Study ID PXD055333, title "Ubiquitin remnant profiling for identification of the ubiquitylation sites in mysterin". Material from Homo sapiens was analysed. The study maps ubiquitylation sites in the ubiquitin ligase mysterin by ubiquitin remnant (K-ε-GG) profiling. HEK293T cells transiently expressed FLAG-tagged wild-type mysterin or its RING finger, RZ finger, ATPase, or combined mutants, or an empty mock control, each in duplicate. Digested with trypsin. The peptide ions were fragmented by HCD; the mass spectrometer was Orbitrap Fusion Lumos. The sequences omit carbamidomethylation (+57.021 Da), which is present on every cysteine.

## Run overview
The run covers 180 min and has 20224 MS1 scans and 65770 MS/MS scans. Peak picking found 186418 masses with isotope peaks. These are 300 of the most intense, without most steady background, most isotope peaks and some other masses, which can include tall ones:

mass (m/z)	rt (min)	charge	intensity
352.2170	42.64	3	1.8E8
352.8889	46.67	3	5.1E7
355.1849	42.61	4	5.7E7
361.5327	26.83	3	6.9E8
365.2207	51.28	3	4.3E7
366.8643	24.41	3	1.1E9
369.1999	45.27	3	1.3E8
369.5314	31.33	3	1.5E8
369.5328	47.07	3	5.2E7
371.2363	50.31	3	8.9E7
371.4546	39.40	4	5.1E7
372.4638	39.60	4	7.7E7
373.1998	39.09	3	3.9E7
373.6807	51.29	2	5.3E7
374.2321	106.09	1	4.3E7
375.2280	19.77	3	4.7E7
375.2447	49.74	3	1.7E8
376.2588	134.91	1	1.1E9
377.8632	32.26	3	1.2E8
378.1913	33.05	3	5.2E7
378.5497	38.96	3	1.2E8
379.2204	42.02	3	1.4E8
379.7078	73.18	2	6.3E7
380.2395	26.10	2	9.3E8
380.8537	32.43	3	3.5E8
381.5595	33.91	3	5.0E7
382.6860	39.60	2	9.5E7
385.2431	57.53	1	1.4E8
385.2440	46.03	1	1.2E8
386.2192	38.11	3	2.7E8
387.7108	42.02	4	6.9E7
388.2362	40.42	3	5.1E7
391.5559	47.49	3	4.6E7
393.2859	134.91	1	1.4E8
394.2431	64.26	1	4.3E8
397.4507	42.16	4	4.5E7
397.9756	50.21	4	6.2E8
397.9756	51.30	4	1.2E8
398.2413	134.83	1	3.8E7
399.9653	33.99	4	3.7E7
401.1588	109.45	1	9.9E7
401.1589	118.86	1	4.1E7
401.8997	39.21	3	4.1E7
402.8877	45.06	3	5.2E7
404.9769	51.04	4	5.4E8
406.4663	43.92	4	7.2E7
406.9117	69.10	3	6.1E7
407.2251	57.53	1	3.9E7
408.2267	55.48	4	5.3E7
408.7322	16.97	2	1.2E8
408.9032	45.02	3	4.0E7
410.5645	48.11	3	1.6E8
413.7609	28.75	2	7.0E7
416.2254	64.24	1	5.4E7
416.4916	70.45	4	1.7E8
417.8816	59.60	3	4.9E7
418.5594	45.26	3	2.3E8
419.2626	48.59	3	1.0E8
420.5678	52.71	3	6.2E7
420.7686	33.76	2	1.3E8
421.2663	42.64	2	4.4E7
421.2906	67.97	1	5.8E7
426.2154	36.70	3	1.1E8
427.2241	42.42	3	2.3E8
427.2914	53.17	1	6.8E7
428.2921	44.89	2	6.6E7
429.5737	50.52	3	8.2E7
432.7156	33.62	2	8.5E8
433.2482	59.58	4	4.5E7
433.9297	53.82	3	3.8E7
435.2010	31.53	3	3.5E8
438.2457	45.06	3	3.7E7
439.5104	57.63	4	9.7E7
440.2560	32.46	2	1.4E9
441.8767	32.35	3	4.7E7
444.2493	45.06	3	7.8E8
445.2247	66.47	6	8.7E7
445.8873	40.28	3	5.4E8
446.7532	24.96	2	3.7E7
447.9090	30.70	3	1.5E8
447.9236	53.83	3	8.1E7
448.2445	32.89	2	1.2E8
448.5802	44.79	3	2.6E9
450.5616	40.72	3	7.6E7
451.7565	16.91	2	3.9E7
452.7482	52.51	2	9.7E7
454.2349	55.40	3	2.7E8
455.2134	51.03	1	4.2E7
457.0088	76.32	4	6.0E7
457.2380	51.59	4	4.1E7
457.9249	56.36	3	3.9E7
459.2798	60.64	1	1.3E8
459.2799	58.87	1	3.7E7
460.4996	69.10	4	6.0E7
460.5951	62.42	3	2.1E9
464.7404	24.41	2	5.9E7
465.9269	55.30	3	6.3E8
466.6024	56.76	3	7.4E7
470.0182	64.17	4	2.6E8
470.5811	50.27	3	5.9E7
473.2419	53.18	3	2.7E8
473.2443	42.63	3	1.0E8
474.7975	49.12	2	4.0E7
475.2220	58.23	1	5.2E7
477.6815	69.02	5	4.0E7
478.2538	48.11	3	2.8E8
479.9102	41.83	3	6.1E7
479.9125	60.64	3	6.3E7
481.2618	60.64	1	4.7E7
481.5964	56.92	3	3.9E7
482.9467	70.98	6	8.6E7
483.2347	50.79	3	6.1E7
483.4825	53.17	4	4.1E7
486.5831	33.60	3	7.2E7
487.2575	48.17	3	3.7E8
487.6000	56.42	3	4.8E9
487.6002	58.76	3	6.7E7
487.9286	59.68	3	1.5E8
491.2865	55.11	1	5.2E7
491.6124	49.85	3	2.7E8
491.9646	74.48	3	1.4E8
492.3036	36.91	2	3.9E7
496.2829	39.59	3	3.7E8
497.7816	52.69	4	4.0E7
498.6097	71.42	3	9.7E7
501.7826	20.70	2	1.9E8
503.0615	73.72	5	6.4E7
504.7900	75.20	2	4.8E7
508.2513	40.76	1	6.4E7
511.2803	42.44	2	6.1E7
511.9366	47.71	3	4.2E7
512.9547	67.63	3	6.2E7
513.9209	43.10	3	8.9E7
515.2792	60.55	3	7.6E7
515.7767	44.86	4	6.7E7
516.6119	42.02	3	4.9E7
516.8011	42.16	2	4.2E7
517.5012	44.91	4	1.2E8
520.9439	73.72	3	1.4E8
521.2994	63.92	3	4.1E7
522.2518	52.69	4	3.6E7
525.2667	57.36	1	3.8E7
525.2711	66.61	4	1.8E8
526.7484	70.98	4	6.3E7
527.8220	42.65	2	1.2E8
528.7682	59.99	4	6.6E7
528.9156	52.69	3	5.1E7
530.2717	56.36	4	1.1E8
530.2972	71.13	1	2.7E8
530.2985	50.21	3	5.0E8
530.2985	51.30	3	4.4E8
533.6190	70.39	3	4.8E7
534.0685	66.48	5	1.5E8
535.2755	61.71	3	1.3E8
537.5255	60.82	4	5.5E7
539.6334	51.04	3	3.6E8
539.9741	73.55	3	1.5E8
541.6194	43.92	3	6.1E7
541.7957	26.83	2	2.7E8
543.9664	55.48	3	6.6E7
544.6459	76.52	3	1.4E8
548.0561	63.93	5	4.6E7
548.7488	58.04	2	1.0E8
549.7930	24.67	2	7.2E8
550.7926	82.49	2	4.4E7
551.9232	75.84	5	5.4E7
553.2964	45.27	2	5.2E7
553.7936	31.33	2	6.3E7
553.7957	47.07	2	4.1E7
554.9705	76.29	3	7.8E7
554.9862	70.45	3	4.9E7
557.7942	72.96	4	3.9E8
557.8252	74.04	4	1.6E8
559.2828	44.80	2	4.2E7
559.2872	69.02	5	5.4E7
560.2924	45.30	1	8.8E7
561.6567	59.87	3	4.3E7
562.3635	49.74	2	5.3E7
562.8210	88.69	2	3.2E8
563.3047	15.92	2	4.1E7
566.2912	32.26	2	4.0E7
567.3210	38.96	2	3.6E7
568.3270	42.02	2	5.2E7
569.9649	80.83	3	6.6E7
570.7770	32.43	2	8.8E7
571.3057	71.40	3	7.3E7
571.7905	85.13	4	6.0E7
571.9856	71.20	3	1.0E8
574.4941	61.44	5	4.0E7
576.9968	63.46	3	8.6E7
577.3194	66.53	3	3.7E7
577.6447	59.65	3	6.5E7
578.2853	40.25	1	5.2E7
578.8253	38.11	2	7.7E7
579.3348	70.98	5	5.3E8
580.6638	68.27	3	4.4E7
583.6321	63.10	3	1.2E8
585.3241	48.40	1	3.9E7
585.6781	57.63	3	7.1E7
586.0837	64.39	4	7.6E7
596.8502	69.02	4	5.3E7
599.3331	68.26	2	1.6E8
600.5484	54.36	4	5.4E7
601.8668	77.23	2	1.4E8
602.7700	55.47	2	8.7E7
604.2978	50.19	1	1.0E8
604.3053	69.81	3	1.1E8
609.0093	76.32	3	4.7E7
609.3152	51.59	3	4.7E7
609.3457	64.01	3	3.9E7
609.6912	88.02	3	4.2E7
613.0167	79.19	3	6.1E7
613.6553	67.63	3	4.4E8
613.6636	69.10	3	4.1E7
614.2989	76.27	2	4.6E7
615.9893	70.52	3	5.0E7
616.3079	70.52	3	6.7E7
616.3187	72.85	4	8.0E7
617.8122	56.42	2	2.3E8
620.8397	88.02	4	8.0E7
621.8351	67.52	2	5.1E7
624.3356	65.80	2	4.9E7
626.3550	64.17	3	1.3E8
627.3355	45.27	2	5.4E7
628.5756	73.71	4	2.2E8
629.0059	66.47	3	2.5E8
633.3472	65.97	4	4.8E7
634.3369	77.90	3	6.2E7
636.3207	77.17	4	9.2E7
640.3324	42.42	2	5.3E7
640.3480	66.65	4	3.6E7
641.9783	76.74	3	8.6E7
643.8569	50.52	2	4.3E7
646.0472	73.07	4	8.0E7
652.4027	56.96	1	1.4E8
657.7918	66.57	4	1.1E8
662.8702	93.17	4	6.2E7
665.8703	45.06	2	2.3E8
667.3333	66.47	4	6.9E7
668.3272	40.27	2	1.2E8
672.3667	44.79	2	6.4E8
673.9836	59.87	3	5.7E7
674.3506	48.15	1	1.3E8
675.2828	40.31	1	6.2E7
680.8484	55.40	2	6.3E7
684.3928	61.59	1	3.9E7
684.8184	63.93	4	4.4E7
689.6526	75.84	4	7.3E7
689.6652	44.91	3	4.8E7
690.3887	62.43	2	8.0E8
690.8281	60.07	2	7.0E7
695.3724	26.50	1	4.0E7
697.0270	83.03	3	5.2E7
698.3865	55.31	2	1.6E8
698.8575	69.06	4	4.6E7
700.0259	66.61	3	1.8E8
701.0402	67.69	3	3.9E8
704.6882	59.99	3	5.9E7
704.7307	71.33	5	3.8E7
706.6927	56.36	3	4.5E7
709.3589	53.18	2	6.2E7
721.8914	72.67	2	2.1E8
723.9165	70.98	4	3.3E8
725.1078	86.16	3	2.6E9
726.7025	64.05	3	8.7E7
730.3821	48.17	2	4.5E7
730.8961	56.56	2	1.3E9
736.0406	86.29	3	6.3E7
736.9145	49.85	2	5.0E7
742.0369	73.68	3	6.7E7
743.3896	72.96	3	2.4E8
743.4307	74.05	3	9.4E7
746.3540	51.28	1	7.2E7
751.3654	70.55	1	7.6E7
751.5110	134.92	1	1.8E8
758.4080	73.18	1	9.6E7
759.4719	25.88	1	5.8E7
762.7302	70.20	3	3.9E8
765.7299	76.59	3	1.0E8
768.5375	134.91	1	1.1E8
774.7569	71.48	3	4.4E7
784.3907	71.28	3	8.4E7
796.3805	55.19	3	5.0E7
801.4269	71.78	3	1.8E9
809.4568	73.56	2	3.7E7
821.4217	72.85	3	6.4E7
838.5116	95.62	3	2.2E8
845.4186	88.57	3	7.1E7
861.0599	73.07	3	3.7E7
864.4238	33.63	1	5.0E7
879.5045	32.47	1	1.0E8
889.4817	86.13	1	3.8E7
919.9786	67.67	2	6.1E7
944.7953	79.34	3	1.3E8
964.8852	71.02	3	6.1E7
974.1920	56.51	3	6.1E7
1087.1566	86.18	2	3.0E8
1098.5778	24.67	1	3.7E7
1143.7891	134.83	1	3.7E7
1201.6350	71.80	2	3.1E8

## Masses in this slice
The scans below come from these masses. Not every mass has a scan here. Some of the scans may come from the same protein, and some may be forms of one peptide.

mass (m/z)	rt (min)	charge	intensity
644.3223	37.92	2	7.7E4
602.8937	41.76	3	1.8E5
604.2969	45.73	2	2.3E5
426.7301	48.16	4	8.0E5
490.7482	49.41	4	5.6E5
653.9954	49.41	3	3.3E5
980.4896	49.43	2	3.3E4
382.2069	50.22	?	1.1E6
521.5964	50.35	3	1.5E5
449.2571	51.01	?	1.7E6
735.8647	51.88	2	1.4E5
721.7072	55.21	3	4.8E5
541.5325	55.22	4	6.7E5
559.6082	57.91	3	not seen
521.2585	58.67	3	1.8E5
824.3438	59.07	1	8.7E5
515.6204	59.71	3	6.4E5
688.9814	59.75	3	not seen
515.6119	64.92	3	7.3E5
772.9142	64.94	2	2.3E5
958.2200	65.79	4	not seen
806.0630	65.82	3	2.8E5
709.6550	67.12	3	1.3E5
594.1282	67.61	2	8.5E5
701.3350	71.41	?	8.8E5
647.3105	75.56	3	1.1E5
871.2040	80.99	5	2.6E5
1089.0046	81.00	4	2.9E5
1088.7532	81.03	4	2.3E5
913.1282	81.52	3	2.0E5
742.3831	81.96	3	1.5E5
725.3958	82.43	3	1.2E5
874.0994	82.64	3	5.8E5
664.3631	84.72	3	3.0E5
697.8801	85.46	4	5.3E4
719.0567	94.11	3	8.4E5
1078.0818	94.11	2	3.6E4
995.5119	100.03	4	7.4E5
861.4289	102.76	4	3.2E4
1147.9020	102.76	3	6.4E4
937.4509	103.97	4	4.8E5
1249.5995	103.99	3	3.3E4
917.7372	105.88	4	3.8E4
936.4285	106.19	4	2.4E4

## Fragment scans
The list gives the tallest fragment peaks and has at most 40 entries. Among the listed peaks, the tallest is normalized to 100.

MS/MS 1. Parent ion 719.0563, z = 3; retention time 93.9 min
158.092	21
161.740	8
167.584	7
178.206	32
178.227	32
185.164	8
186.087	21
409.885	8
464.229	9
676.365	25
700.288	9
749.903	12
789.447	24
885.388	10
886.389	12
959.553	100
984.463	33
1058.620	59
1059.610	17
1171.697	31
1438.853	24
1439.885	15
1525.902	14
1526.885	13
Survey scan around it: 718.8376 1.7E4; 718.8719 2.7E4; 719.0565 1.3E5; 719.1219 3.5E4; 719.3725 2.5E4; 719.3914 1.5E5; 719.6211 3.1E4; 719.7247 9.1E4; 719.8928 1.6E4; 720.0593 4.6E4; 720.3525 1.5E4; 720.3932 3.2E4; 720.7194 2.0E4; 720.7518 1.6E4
Proposed peptide: NAGNCLSPAVIVGLLK[GG]EASK (90%)
From: D-3-phosphoglycerate dehydrogenase (PHGDH, O43175)
Peak assignments:
y5 676.37
y6 +L 789.45
y8 +GL 959.55
y9 +V 1058.62
y10 +I 1171.70
y13 +PAV 1438.85
y14 +S 1525.90
b2 +NA 186.09
b9 885.39
b10 +V 984.46
a2 158.09

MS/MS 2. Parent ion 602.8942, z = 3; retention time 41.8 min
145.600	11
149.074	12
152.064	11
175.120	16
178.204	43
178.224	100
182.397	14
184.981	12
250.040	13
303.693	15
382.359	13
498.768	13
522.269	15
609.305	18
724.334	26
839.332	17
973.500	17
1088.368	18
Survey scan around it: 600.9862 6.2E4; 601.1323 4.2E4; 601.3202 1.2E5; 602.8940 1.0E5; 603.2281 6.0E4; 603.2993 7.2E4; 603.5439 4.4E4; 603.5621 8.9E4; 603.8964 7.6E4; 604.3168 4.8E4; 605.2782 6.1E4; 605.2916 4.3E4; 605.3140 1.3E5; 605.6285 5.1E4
Proposed peptide: MCDNCCK[GG]DSAFER (90%)
From: ATP-dependent DNA helicase Q1 (RECQL, P46063)
Peak assignments:
y1 +R 175.12
y4 +AFE 522.27
y5 +S 609.31
y6 +D 724.33

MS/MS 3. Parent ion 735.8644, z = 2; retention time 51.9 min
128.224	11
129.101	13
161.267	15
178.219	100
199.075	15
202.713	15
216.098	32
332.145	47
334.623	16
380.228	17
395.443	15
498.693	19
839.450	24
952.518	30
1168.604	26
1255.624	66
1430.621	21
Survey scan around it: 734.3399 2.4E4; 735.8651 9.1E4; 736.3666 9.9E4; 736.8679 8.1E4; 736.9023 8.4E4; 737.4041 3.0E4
Proposed peptide: SQSSELTK[GG]WYK (80%) or SQSSELTKWYK[GG] (5%)
From: HBS1-like protein (HBS1L, Q9Y450)
Peak assignments for the leading candidate:
y5 839.45
y6 +L 952.52
y8 +SE 1168.60
y9 +S 1255.62
b2 +SQ 216.10
y1-H2O 129.10
b2-NH3 199.08

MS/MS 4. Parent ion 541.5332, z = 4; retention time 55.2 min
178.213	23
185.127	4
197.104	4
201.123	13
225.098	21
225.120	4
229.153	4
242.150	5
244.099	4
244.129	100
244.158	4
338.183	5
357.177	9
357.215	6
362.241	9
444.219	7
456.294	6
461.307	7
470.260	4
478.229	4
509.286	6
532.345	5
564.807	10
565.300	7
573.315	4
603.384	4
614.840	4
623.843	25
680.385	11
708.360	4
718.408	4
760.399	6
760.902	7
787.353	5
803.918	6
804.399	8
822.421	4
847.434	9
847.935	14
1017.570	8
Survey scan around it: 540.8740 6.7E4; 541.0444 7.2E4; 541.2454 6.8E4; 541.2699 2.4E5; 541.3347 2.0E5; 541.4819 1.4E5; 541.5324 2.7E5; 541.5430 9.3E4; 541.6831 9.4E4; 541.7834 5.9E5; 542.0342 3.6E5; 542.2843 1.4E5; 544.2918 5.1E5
Proposed peptide: LQDLSSCITQGK[GG]DAAVSKK (99%)
From: Protein PML (PML, P29590)
Peak assignments:
y3 +SKK 362.24
y4 +V 461.31
y5 +A 532.35
y6 +A 603.38
y7 +D 718.41
y9 +GK[GG] 1017.57
y9(2+) 509.29
y10(2+) +Q 573.32
y11(2+) +T 623.84
y12(2+) +I 680.39
y13(2+) +C 760.40
y14(2+) +S 803.92
y15(2+) +S 847.43
b2 +LQ 242.15
b3 +D 357.18
b4 +L 470.26
y10-NH3(2+) 564.81
y11-H2O(2+) 614.84
b2-NH3 225.12
y13(2+)+i 760.90
y15(2+)+i 847.94

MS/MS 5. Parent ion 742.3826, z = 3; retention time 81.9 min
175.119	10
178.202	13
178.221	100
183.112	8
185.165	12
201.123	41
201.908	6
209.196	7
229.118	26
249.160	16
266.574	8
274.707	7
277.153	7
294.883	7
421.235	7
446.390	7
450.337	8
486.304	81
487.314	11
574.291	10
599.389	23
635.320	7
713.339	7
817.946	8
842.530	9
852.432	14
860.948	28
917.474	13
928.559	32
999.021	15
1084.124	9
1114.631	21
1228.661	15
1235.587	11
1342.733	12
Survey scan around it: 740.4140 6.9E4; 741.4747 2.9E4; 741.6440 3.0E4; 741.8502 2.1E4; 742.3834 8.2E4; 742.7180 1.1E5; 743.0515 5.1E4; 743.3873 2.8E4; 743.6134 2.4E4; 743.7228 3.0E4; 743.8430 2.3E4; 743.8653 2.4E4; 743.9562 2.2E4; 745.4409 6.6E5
Proposed peptide: EVYLSGSFNNWSK[GG]LPLTR (99%)
From: 5'-AMP-activated protein kinase subunit beta-1 (PRKAB1, Q9Y478)
Peak assignments:
y1 +R 175.12
y4 +PLT 486.30
y5 +L 599.39
y7 +SK[GG] 928.56
y8 +W 1114.63
y9 +N 1228.66
y10 +N 1342.73
y14(2+) 860.95
y15(2+) +L 917.47
y16(2+) +Y 999.02
b2 +EV 229.12
y14-NH3(2+) 852.43
b5-H2O 574.29
a2 201.12
int(YL-CO) 249.16
int(YL) 277.15

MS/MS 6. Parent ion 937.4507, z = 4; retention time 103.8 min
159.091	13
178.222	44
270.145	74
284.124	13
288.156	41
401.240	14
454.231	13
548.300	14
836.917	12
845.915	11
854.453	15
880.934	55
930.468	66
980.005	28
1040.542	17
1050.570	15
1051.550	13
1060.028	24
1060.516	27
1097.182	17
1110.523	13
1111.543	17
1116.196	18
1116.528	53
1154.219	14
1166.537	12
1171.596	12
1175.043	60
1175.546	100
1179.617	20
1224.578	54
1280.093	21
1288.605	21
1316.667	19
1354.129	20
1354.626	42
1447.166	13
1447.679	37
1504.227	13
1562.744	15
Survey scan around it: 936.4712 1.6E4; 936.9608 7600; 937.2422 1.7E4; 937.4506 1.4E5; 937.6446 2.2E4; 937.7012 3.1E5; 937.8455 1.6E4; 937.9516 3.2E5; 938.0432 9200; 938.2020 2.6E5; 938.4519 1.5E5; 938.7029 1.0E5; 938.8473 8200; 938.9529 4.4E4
Proposed peptide: STVIGPGELWMQVDDCVVAQNMHELFLEK[GG]MR (99%)
From: Insulin receptor substrate 4 (IRS4, O14654)
Peak assignments:
y3 +K[GG]MR 548.30
y7 1050.57
y8 +E 1179.62
y9 +H 1316.67
y13(2+) 880.93
y14(2+) +V 930.47
y15(2+) +V 980.01
y16(2+) +C 1060.03
y18(2+) +DD 1175.04
y19(2+) +V 1224.58
y20(2+) +Q 1288.61
y21(2+) +M 1354.13
y22(2+) +W 1447.17
y26(3+) 1097.18
y27(3+) +G 1116.20
b3 +STV 288.16
b4 +I 401.24
b9 854.45
b10 +W 1040.54
b11 +M 1171.60
y18-NH3(2+) 1166.54
y20-NH3(2+) 1280.09
b3-H2O 270.15
int(PGE) 284.12
immonium W 159.09
y27(3+)+i 1116.53
y18(2+)+i 1175.55
y21(2+)+i 1354.63
y22(2+)+i 1447.68

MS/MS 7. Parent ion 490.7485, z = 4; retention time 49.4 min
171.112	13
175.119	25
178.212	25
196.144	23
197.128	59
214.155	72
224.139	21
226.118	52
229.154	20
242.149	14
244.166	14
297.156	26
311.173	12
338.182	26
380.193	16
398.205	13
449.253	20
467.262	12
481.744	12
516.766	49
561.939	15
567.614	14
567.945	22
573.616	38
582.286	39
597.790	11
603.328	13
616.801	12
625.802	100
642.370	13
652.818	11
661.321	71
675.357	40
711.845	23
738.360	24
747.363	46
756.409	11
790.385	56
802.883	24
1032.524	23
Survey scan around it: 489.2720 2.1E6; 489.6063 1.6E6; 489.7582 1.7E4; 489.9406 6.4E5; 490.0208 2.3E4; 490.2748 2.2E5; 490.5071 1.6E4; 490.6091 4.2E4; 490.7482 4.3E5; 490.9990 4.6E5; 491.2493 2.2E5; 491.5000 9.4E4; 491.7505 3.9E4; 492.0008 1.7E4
Proposed peptide: QIPQATASMK[GG]DGKWER (99%)
From: D-3-phosphoglycerate dehydrogenase (PHGDH, O43175)
Peak assignments:
y1 +R 175.12
y5 675.36
y5(2+) 338.18
y6 +D 790.39
y7 +K[GG] 1032.52
y7(2+) 516.77
y8(2+) +M 582.29
y9(2+) +S 625.80
y10(2+) +A 661.32
y11(2+) +T 711.85
y12(2+) +A 747.36
y14(3+) +PQ 573.62
b2 +QI 242.15
b4 +PQ 467.26
y9-H2O(2+) 616.80
y12-H2O(2+) 738.36
y13-NH3(2+) 802.88
b2-H2O 224.14
b4-H2O 449.25
a2 214.16
int(PQ) 226.12
int(PQA) 297.16
int(PQAT) 398.21

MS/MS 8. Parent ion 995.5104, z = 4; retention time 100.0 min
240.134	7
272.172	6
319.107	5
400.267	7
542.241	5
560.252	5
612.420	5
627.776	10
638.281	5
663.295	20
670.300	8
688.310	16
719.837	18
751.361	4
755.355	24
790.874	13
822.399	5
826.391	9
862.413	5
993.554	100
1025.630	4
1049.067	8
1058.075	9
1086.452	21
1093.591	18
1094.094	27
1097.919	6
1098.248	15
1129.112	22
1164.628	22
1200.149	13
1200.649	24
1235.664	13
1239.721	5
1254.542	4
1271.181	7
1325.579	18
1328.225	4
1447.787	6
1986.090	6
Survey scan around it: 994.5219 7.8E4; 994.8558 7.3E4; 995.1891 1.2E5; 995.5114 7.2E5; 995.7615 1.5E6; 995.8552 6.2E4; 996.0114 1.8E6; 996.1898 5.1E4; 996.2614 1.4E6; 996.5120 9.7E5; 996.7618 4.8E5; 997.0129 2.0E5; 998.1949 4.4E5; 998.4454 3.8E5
Proposed peptide: CGTLGAQPDGEPAALAAAAAAEPPFYK[GG]DVWQVIVKPR (99%)
From: Insulin receptor substrate 4 (IRS4, O14654)
Peak assignments:
y2 +PR 272.17
y3 +K 400.27
y5 +IV 612.42
y8 +WQV 1025.63
y10 +DV 1239.72
y15 1986.09
y15(2+) 993.55
y16(2+) +E 1058.08
y17(2+) +A 1093.59
y18(2+) +A 1129.11
y19(2+) +A 1164.63
y20(2+) +A 1200.15
y21(2+) +A 1235.66
y22(2+) +A 1271.18
y30(3+) 1097.92
b3 +CGT 319.11
b6 +LGA 560.25
b7 +Q 688.31
b11 1086.45
b13 +PA 1254.54
b14 +A 1325.58
y16-H2O(2+) 1049.07
b6-H2O 542.24
b7-H2O 670.30
int(PAA) 240.13
int(PPFYK[GG]D) 862.41
y17(2+)+i 1094.09
y30(3+)+i 1098.25
y20(2+)+i 1200.65

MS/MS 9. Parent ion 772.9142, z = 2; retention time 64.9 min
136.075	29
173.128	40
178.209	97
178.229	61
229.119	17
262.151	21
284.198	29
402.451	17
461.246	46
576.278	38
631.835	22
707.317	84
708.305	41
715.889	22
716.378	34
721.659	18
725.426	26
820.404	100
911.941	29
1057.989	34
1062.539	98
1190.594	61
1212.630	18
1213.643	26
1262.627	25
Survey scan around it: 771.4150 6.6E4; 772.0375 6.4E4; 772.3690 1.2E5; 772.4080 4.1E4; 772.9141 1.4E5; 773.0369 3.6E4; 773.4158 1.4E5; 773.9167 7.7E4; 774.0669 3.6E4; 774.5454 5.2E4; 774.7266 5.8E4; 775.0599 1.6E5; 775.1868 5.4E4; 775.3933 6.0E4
Proposed peptide: LGLAQK[GG]LMDQASR (99%)
From: N-alpha-acetyltransferase 10 (NAA10, P41227) (or a close relative)
Peak assignments:
y2 +SR 262.15
y4 +QA 461.25
y5 +D 576.28
y6 +M 707.32
y7 +L 820.40
y8 +K[GG] 1062.54
y9 +Q 1190.59
y12(2+) +GLA 716.38
b3 +LGL 284.20
b6 +AQK[GG] 725.43
b10 1212.63
b10+i 1213.64

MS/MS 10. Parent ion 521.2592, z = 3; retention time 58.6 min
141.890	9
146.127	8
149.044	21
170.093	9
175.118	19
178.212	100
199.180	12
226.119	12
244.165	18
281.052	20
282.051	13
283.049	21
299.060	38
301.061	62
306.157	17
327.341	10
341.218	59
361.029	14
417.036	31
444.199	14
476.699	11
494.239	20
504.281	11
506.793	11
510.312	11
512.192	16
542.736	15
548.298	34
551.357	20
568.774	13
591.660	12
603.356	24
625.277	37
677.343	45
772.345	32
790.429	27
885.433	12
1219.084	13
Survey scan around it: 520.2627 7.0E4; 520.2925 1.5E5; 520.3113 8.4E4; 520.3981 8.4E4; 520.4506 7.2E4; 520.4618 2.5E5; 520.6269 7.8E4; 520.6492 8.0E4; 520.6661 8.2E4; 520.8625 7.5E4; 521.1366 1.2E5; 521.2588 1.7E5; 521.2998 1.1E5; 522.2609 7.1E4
Proposed peptide: NMHELFLEK[GG]MR (99%)
From: Insulin receptor substrate 4 (IRS4, O14654)
Peak assignments:
y1 +R 175.12
y2 +M 306.16
y3 +K[GG] 548.30
y4 +E 677.34
y5 +L 790.43
b4 512.19
b5 +L 625.28
b6 +F 772.35
b7 +L 885.43

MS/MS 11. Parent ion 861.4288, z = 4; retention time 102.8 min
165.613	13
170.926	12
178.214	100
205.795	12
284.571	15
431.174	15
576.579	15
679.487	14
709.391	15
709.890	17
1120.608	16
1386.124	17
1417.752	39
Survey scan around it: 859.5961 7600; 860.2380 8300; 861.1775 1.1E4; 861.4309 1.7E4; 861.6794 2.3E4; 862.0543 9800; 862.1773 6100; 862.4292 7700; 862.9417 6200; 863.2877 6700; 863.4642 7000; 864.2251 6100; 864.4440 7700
Proposed peptide: SDVEIPATVTAFSFEDDTVPLSPLK[GG]YMAQR as its M+1 isotope (60%)
From: Gamma-adducin (ADD3, Q9UEY8), if the peptide is right
Peak assignments:
y8 1120.61
y11 +PLS 1417.75
y11(2+) 709.39
b4 431.17
y11(2+)+i 709.89

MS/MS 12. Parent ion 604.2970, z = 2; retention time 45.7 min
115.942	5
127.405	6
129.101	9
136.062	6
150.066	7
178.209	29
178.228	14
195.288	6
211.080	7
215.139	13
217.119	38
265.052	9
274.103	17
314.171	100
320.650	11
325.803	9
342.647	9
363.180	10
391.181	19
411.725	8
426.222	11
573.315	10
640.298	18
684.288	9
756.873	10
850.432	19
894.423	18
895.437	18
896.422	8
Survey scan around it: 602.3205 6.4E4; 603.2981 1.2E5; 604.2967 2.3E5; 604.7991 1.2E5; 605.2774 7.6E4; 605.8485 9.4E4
Proposed peptide: no confident match

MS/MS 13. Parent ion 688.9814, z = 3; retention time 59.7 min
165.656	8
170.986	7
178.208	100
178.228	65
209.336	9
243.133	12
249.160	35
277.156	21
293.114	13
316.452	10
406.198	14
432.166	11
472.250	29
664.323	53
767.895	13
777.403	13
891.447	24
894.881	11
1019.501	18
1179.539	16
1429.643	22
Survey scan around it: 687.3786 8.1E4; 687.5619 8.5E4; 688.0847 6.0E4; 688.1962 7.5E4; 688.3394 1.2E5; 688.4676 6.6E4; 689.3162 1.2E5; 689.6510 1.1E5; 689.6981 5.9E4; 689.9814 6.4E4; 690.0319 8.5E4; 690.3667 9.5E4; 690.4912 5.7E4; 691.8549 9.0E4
Proposed peptide: LYEMVSYCQNISK[GG]CR (99%)
From: ATP-dependent DNA helicase Q1 (RECQL, P46063)
Peak assignments:
y4 664.32
y5 +I 777.40
y6 +N 891.45
y7 +Q 1019.50
y8 +C 1179.54
y10 +SY 1429.64
b2 +LY 277.16
b3 +E 406.20
a2 249.16
int(YE) 293.11

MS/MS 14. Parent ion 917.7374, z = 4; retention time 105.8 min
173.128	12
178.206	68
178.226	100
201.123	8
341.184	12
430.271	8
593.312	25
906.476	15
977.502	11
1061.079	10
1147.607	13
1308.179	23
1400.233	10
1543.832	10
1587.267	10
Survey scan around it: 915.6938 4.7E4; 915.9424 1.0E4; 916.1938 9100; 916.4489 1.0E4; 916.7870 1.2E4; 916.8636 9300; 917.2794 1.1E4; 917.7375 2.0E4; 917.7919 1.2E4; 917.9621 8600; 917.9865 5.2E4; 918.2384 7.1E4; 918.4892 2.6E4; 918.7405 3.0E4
Proposed peptide: SLTGVVNAQALTSAFSPHTK[GG]PWIGLAEALGTLM[Oxidation]R (60%)
From: D-3-phosphoglycerate dehydrogenase (PHGDH, O43175), if the peptide is right
Peak assignments:
y5 593.31
y8 +EAL 906.48
y9 +A 977.50
y11 +GL 1147.61
y14 +PWI 1543.83
y18(2+) 1061.08
b2 +SL 201.12
b4-H2O 341.18
a2 173.13

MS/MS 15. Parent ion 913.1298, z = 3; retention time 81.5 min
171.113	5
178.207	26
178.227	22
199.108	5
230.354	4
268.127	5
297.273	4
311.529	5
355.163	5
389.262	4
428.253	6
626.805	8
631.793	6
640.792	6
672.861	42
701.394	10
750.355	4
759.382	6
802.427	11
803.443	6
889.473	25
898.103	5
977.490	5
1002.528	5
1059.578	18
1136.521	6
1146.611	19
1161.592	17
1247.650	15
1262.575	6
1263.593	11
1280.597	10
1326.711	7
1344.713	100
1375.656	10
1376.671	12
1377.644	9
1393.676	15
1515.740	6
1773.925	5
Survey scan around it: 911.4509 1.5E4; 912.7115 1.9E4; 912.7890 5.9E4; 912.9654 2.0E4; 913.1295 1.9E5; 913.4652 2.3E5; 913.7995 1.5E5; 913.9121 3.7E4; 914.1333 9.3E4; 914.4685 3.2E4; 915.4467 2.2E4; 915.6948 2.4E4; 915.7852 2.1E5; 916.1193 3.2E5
Proposed peptide: QAGFK[GG]ESDVGFIPTSGLSGENLITR (90%)
From: HBS1-like protein (HBS1L, Q9Y450)
Peak assignments:
y8 889.47
y10 +GL 1059.58
y11 +S 1146.61
y12 +T 1247.65
y13 +P 1344.71
y13(2+) 672.86
b11 1280.60
b11(2+) 640.79
b12 +I 1393.68
y13-H2O 1326.71
b11-H2O 1262.58
b11-H2O(2+) 631.79
b12-H2O 1375.66
int(GL) 171.11
int(PT) 199.11
b12-H2O+i 1376.67

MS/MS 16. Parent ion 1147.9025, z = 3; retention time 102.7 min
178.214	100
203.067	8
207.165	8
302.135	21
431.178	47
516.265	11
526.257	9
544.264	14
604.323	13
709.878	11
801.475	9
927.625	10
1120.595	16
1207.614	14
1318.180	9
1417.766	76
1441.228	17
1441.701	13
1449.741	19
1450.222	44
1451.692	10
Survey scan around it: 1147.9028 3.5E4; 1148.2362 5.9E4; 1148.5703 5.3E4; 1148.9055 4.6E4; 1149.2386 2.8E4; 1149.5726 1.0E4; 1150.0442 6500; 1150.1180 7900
Proposed peptide: SDVEIPATVTAFSFEDDTVPLSPLK[GG]YMAQR (60%)
From: Gamma-adducin (ADD3, Q9UEY8), if the peptide is right
Peak assignments:
y8 1120.60
y9 +S 1207.61
y9(2+) 604.32
y11 +PL 1417.77
y25(2+) 1449.74
b2 +SD 203.07
b3 +V 302.14
b4 +E 431.18
b5 +I 544.26
y25-NH3(2+) 1441.23
b5-H2O 526.26
a5 516.27

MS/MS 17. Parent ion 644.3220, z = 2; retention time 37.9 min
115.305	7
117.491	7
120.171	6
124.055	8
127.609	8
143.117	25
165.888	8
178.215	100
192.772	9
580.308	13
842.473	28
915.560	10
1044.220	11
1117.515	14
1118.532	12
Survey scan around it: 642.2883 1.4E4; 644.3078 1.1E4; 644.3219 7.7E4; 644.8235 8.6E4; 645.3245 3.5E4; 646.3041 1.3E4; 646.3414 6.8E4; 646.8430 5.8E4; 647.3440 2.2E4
Proposed peptide: AVDCPENIK[GG]K (55%) or AVDCPENIKK[GG] (5%)
From: Serine/threonine-protein kinase Chk1 (CHEK1, O14757), if the peptide is right
Peak assignments for the leading candidate:
y6 842.47
y8 +DC 1117.52
a2 143.12

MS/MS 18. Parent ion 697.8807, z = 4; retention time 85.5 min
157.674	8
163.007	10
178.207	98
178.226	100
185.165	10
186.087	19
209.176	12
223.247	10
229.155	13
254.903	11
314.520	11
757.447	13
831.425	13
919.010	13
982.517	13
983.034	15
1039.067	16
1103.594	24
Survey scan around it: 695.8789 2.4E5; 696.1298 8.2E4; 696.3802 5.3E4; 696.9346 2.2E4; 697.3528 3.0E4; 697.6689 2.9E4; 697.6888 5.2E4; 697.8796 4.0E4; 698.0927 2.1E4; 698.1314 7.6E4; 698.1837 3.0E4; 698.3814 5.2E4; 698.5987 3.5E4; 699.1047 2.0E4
Proposed peptide: GQNALVELQTQRPIALELYK[GG]DFK (45%) or GQNALVELQTQRPIALELYKDFK[GG] (15%)
From: HBS1-like protein (HBS1L, Q9Y450), if the peptide is right
Peak assignments for the leading candidate:
y15(2+) 982.52
y16(2+) +L 1039.07
y17(2+) +E 1103.59
b2 +GQ 186.09

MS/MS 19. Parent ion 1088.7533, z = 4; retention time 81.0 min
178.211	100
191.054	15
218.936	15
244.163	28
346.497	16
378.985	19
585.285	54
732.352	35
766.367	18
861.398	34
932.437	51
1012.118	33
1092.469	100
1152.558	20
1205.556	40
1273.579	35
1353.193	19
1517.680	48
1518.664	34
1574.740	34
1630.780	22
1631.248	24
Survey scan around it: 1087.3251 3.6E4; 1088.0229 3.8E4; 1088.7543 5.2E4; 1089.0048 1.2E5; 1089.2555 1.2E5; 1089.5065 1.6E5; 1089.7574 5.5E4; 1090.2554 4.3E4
Proposed peptide: SDGTETSTNLHQK[GG]LYYHVLGTDQSEDILCAEFPDEPK (60%)
From: Prolyl endopeptidase (PREP, P48147), if the peptide is right
Peak assignments:
y2 +PK 244.16
y5 +PDE 585.29
y6 +F 732.35
y7 +E 861.40
y8 +A 932.44
y9 +C 1092.47
y10 +L 1205.56
b26(2+) 1517.68
b26(3+) 1012.12
b28(2+) +IL 1630.78
y22-NH3(2+) 1273.58

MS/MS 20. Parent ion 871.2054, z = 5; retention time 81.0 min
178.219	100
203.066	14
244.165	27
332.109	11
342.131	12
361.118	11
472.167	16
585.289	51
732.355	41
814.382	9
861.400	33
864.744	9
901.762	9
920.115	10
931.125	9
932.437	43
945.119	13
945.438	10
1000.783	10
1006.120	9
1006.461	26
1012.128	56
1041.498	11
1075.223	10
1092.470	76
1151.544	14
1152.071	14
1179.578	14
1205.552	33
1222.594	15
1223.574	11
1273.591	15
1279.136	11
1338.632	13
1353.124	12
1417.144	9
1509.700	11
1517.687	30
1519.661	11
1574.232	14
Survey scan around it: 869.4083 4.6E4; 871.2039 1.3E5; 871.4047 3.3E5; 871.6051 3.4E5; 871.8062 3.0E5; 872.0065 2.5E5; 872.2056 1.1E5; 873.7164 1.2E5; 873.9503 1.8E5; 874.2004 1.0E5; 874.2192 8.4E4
Proposed peptide: SDGTETSTNLHQK[GG]LYYHVLGTDQSEDILCAEFPDEPK (90%)
From: Prolyl endopeptidase (PREP, P48147)
Peak assignments:
y2 +PK 244.17
y5 +PDE 585.29
y6 +F 732.36
y7 +E 861.40
y8 +A 932.44
y9 +C 1092.47
y10 +L 1205.55
b2 +SD 203.07
b23(3+) 901.76
b26(2+) +SED 1517.69
b26(3+) 1012.13
b27(2+) +I 1574.23
b5-H2O 472.17
int(SED) 332.11
int(PDE) 342.13
int(CAE) 361.12

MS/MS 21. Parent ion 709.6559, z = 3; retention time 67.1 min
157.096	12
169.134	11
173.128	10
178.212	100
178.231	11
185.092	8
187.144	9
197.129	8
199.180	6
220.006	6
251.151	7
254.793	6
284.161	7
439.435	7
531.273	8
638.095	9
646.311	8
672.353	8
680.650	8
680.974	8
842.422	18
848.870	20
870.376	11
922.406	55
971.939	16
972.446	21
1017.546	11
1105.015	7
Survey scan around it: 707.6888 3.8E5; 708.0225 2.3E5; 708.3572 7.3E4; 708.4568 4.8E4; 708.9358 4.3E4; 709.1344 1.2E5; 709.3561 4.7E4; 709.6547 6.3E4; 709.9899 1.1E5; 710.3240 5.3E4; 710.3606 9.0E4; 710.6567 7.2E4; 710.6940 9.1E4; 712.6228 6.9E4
Proposed peptide: SPVFSAMFEHEMEESK[GG]K (55%) or SPVFSAMFEHEMEESKK[GG] (5%)
From: Speckle-type POZ protein (SPOP, O43791), if the peptide is right
Peak assignments for the leading candidate:
y13(2+) 848.87
y14(2+) +F 922.41
y15(2+) +V 971.94
y16(3+) +P 680.65
b2 +SP 185.09
b3 +V 284.16
a2 157.10
y15(2+)+i 972.45

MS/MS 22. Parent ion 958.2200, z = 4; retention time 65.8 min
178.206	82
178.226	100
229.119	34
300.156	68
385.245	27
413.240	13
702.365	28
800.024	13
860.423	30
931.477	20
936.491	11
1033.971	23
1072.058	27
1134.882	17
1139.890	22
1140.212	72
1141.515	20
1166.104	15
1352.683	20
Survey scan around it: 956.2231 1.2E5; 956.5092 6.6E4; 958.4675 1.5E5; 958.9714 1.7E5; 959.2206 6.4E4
Proposed peptide: VEAIPNCK[GG]SEEETSPLVTHQNPAGPVASAPELESK (60%)
From: Neutral amino acid transporter A (SLC1A4, P43007), if the peptide is right
Peak assignments:
y6 702.37
y8 +SA 860.42
y9 +A 931.48
y14 1352.68
y31(3+) 1139.89
b2 +VE 229.12
b3 +A 300.16
b4 +I 413.24
a4 385.25

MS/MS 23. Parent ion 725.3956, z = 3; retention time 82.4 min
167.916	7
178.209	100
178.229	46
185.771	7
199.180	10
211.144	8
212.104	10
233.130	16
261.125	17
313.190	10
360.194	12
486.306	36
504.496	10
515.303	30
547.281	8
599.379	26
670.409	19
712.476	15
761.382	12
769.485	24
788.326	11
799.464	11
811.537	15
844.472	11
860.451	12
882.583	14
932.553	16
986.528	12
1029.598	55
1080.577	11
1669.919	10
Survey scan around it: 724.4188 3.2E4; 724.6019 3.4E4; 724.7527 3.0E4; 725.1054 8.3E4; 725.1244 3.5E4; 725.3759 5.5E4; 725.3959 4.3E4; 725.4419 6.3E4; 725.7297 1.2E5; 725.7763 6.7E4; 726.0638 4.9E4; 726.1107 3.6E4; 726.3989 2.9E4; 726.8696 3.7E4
Proposed peptide: LLNK[GG]MCGTLPYVAPELLK (90%)
From: Serine/threonine-protein kinase Chk1 (CHEK1, O14757)
Peak assignments:
y5 599.38
y6 +A 670.41
y7 +V 769.49
y8 +Y 932.55
y9 +P 1029.60
y9(2+) 515.30
a2 199.18
int(PYV) 360.19

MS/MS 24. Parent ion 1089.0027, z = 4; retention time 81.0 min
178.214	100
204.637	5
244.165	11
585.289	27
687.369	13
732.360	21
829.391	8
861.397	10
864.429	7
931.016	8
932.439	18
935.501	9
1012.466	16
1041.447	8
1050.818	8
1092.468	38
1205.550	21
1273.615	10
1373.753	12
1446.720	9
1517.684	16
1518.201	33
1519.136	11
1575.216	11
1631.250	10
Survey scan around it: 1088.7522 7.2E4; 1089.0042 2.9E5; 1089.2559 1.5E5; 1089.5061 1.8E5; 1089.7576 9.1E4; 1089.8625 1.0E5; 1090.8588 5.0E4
Proposed peptide: SDGTETSTNLHQK[GG]LYYHVLGTDQSEDILCAEFPDEPK as its M+1 isotope (55%)
From: Prolyl endopeptidase (PREP, P48147), if the peptide is right
Peak assignments:
y2 +PK 244.17
y5 +PDE 585.29
y6 +F 732.36
y7 +E 861.40
y8 +A 932.44
y9 +C 1092.47
y10 +L 1205.55
b26(2+) 1517.68

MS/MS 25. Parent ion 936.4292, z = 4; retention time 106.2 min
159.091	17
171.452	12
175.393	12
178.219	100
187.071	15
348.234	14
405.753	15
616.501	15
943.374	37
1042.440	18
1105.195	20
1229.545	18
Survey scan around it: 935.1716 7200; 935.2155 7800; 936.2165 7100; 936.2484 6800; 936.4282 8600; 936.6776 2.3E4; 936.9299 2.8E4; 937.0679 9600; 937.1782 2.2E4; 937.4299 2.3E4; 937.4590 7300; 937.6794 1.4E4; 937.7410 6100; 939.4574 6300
Proposed peptide: ADEDPIMGFHQMFLLK[GG]NINDAWVCTNDMFR (60%)
From: Nuclear transport factor 2 (NUTF2, P61970), if the peptide is right
Peak assignments:
y7 943.37
y8 +V 1042.44
b2 +AD 187.07
immonium W 159.09

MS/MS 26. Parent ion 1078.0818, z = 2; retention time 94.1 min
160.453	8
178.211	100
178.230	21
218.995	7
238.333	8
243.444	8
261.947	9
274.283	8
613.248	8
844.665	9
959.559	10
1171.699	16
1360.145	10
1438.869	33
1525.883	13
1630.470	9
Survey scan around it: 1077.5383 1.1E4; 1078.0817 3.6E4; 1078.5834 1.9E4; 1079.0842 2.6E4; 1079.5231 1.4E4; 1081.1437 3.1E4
The same neutral mass as scan 1, in a different charge state and at about the same time. Recurring here: that scan's y8, y10, y13 and y14.
Proposed peptide: NAGNCLSPAVIVGLLK[GG]EASK (50%) or NAGNCLSPAVIVGLLKEASK[GG] (5%)
From: D-3-phosphoglycerate dehydrogenase (PHGDH, O43175), if the peptide is right
Peak assignments for the leading candidate:
y8 959.56
y10 +IV 1171.70
y13 +PAV 1438.87
y14 +S 1525.88
b6-NH3 613.25

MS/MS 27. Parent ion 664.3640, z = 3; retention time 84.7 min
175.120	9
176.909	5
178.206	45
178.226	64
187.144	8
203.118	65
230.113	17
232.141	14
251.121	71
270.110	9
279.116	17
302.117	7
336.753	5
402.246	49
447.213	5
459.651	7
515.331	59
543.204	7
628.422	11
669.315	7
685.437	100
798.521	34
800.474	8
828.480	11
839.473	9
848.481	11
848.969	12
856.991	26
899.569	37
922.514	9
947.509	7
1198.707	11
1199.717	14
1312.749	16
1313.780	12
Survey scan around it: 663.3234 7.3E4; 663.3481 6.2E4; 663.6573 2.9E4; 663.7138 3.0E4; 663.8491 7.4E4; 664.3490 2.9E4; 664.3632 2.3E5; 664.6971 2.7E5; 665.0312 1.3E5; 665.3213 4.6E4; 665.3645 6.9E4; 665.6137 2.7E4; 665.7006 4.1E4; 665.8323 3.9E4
Proposed peptide: FMGTELNGK[GG]TLGILGLGR (99%)
From: D-3-phosphoglycerate dehydrogenase (PHGDH, O43175)
Peak assignments:
y1 +R 175.12
y2 +G 232.14
y4 +GL 402.25
y5 +L 515.33
y6 +I 628.42
y7 +G 685.44
y8 +L 798.52
y9 +T 899.57
y15(2+) 828.48
y16(2+) +G 856.99
y17(2+) +M 922.51
b2 +FM 279.12
y16-NH3(2+) 848.48
a2 251.12

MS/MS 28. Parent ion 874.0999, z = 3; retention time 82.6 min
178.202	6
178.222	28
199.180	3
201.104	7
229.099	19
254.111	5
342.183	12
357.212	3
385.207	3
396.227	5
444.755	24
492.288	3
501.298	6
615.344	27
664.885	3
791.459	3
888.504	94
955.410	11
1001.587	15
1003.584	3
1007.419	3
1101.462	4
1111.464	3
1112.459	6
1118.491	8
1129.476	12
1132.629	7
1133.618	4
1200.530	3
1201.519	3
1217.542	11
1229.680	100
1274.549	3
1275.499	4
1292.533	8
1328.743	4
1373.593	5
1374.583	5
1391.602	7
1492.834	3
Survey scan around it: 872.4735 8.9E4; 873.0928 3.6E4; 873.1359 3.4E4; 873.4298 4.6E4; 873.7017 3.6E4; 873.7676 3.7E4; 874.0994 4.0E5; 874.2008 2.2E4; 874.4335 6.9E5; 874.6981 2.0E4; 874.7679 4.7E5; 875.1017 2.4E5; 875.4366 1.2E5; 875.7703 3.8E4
Proposed peptide: SSPLGQNDNSEYVPMLPGK[GG]FLGR (90%)
From: Insulin receptor substrate 4 (IRS4, O14654)
Peak assignments:
y4 492.29
y6 +GK[GG] 791.46
y6(2+) 396.23
y7 +P 888.50
y7(2+) 444.76
y8 +L 1001.59
y8(2+) 501.30
y9 +M 1132.63
y10 +P 1229.68
y10(2+) 615.34
y11 +V 1328.74
y11(2+) 664.89
b4 385.21
b11 1129.48
b12 +Y 1292.53
b13 +V 1391.60
b3-H2O 254.11
b11-H2O 1111.46
b12-NH3 1275.50
b13-H2O 1373.59
b13-NH3 1374.58
a4 357.21
int(PM-CO) 201.10
int(PM) 229.10
int(PML) 342.18

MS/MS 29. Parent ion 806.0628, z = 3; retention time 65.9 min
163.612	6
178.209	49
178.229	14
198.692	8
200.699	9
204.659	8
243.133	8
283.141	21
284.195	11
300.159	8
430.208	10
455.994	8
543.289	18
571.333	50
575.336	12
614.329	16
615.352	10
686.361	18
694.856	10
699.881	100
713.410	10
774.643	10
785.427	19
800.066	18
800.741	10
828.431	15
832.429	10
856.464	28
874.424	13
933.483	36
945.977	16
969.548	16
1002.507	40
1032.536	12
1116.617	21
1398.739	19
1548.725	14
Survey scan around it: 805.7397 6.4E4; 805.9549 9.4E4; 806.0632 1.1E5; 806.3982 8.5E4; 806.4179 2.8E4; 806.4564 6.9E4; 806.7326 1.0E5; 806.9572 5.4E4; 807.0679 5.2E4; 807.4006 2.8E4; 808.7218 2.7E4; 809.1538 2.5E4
Proposed peptide: GILEGAGAGAAGGSDAEVTAADWK[GG]K (85%) or GILEGAGAGAAGGSDAEVTAADWKK[GG] (5%)
From: Transport and Golgi organization protein 6 homolog (TANGO6, Q9C0B7)
Peak assignments for the leading candidate:
y3 +WK[GG]K 575.34
y6 +AAD 832.43
y7 +T 933.48
y8 +V 1032.54
y14 1548.73
y17(2+) +GAA 874.42
b3 +GIL 284.20
p-H2O(3+) 800.07

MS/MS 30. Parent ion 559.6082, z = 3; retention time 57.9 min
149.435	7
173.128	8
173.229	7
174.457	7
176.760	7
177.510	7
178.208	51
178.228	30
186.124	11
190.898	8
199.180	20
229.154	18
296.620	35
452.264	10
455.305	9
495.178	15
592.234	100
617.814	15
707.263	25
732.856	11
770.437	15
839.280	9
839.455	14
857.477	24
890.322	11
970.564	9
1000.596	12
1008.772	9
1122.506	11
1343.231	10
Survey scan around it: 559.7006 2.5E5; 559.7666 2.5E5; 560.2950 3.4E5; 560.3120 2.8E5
Proposed peptide: K[GG]VLISDSLDPCCR (99%)
From: D-3-phosphoglycerate dehydrogenase (PHGDH, O43175)
Peak assignments:
y3 +CCR 495.18
y4 +P 592.23
y4(2+) 296.62
y5 +D 707.26
b3 +K[GG]VL 455.31
b6 +ISD 770.44
b7 +S 857.48
b8 +L 970.56
b7-H2O 839.46

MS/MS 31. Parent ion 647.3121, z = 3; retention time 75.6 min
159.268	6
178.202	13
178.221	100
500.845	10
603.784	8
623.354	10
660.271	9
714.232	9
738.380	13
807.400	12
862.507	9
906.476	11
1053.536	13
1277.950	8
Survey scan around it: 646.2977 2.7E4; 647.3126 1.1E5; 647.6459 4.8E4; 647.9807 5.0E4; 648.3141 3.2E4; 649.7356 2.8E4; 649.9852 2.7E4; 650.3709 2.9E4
Proposed peptide: CGEEIAVQFVDM[Oxidation]VK[GG]GK (85%)
From: D-3-phosphoglycerate dehydrogenase (PHGDH, O43175)
Peak assignments:
y6 807.40
y7 +V 906.48
y8 +F 1053.54
b6 660.27

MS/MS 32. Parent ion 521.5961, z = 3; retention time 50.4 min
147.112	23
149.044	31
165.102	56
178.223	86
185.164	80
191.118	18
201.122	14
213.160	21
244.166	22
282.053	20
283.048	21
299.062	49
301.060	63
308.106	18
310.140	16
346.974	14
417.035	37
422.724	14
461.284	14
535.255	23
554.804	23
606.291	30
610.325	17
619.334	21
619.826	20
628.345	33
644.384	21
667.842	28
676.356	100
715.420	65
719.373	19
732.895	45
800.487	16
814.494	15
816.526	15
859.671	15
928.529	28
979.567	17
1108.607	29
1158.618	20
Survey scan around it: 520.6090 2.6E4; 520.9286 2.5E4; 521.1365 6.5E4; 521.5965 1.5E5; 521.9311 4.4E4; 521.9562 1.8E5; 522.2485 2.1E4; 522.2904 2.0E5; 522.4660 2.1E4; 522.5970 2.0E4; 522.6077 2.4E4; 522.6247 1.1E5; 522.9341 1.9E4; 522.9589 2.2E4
Proposed peptide: FCPTENVAK[GG]INR (99%)
From: Mitochondrial-processing peptidase subunit alpha (PMPCA, Q10713)
Peak assignments:
y4 644.38
y5 +A 715.42
y6 +V 814.49
y7 +N 928.53
y9 +TE 1158.62
y10(2+) +P 628.35
b2 +FC 308.11
y10-H2O(2+) 619.33
y10-NH3(2+) 619.83

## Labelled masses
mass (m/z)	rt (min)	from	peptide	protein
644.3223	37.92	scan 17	AVDCPENIK[GG]K (uncertain)	CHEK1, if the peptide is right
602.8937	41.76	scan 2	MCDNCCK[GG]DSAFER	RECQL
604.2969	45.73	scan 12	unknown	-
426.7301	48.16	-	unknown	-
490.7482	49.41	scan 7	QIPQATASMK[GG]DGKWER	PHGDH
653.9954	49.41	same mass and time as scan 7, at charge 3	QIPQATASMK[GG]DGKWER	PHGDH
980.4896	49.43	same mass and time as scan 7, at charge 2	QIPQATASMK[GG]DGKWER	PHGDH
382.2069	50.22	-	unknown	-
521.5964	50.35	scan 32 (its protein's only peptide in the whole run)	FCPTENVAK[GG]INR	PMPCA (rests on one peptide)
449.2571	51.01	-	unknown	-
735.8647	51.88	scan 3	SQSSELTK[GG]WYK (site uncertain)	HBS1L
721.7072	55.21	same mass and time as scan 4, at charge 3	LQDLSSCITQGK[GG]DAAVSKK	PML
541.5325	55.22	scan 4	LQDLSSCITQGK[GG]DAAVSKK	PML
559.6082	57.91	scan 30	K[GG]VLISDSLDPCCR	PHGDH
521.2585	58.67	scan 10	NMHELFLEK[GG]MR	IRS4
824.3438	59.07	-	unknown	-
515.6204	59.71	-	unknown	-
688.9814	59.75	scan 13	LYEMVSYCQNISK[GG]CR	RECQL
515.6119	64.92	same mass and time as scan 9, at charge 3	LGLAQK[GG]LMDQASR	NAA10 (or a close relative)
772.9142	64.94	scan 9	LGLAQK[GG]LMDQASR	NAA10 (or a close relative)
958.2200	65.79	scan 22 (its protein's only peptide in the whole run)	VEAIPNCK[GG]SEEETSPLVTHQNPAGPVASAPELESK (uncertain)	SLC1A4, if the peptide is right (rests on one peptide)
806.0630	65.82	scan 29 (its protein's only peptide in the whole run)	GILEGAGAGAAGGSDAEVTAADWK[GG]K (site uncertain)	TANGO6 (rests on one peptide)
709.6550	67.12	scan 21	SPVFSAMFEHEMEESK[GG]K (uncertain)	SPOP, if the peptide is right
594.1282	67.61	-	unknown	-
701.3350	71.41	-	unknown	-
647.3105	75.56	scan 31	CGEEIAVQFVDM[Oxidation]VK[GG]GK	PHGDH
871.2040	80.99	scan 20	SDGTETSTNLHQK[GG]LYYHVLGTDQSEDILCAEFPDEPK	PREP
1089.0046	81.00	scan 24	SDGTETSTNLHQK[GG]LYYHVLGTDQSEDILCAEFPDEPK as its M+1 isotope (uncertain)	PREP, if the peptide is right
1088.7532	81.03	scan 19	SDGTETSTNLHQK[GG]LYYHVLGTDQSEDILCAEFPDEPK (uncertain)	PREP, if the peptide is right
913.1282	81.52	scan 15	QAGFK[GG]ESDVGFIPTSGLSGENLITR	HBS1L
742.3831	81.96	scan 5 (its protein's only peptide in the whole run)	EVYLSGSFNNWSK[GG]LPLTR	PRKAB1 (rests on one peptide)
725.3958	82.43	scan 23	LLNK[GG]MCGTLPYVAPELLK	CHEK1
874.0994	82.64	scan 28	SSPLGQNDNSEYVPMLPGK[GG]FLGR	IRS4
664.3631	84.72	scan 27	FMGTELNGK[GG]TLGILGLGR	PHGDH
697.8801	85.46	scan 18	GQNALVELQTQRPIALELYK[GG]DFK (only a guess)	HBS1L, if the peptide is right
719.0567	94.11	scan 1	NAGNCLSPAVIVGLLK[GG]EASK	PHGDH
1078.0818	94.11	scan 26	NAGNCLSPAVIVGLLK[GG]EASK (uncertain)	PHGDH, if the peptide is right
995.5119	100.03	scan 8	CGTLGAQPDGEPAALAAAAAAEPPFYK[GG]DVWQVIVKPR	IRS4
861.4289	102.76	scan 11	SDVEIPATVTAFSFEDDTVPLSPLK[GG]YMAQR as its M+1 isotope (uncertain)	ADD3, if the peptide is right
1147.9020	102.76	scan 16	SDVEIPATVTAFSFEDDTVPLSPLK[GG]YMAQR (uncertain)	ADD3, if the peptide is right
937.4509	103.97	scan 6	STVIGPGELWMQVDDCVVAQNMHELFLEK[GG]MR	IRS4
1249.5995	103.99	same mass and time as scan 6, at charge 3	STVIGPGELWMQVDDCVVAQNMHELFLEK[GG]MR	IRS4
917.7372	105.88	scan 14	SLTGVVNAQALTSAFSPHTK[GG]PWIGLAEALGTLM[Oxidation]R (uncertain)	PHGDH, if the peptide is right
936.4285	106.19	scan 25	ADEDPIMGFHQMFLLK[GG]NINDAWVCTNDMFR (uncertain)	NUTF2, if the peptide is right

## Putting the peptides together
- Scans 1, 7, 27, 30 and 31: 5 peptides of D-3-phosphoglycerate dehydrogenase (PHGDH, O43175). These scans cover residues 8-20, 120-135, 138-155, 295-310 and 365-384 of its 533 residues. Scans 14 and 26 may belong here too.
- Scans 2 and 13: 2 peptides of ATP-dependent DNA helicase Q1 (RECQL, P46063). These scans cover residues 440-454 and 474-486 of its 649 residues.
- Scans 3 and 15: 2 peptides of HBS1-like protein (HBS1L, Q9Y450). These scans cover residues 431-466 of its 684 residues. Scan 18 may belong here too.
- Scans 6, 8, 10 and 28: 4 peptides of Insulin receptor substrate 4 (IRS4, O14654). These scans cover residues 206-242, 299-329 and 817-839 of its 1257 residues.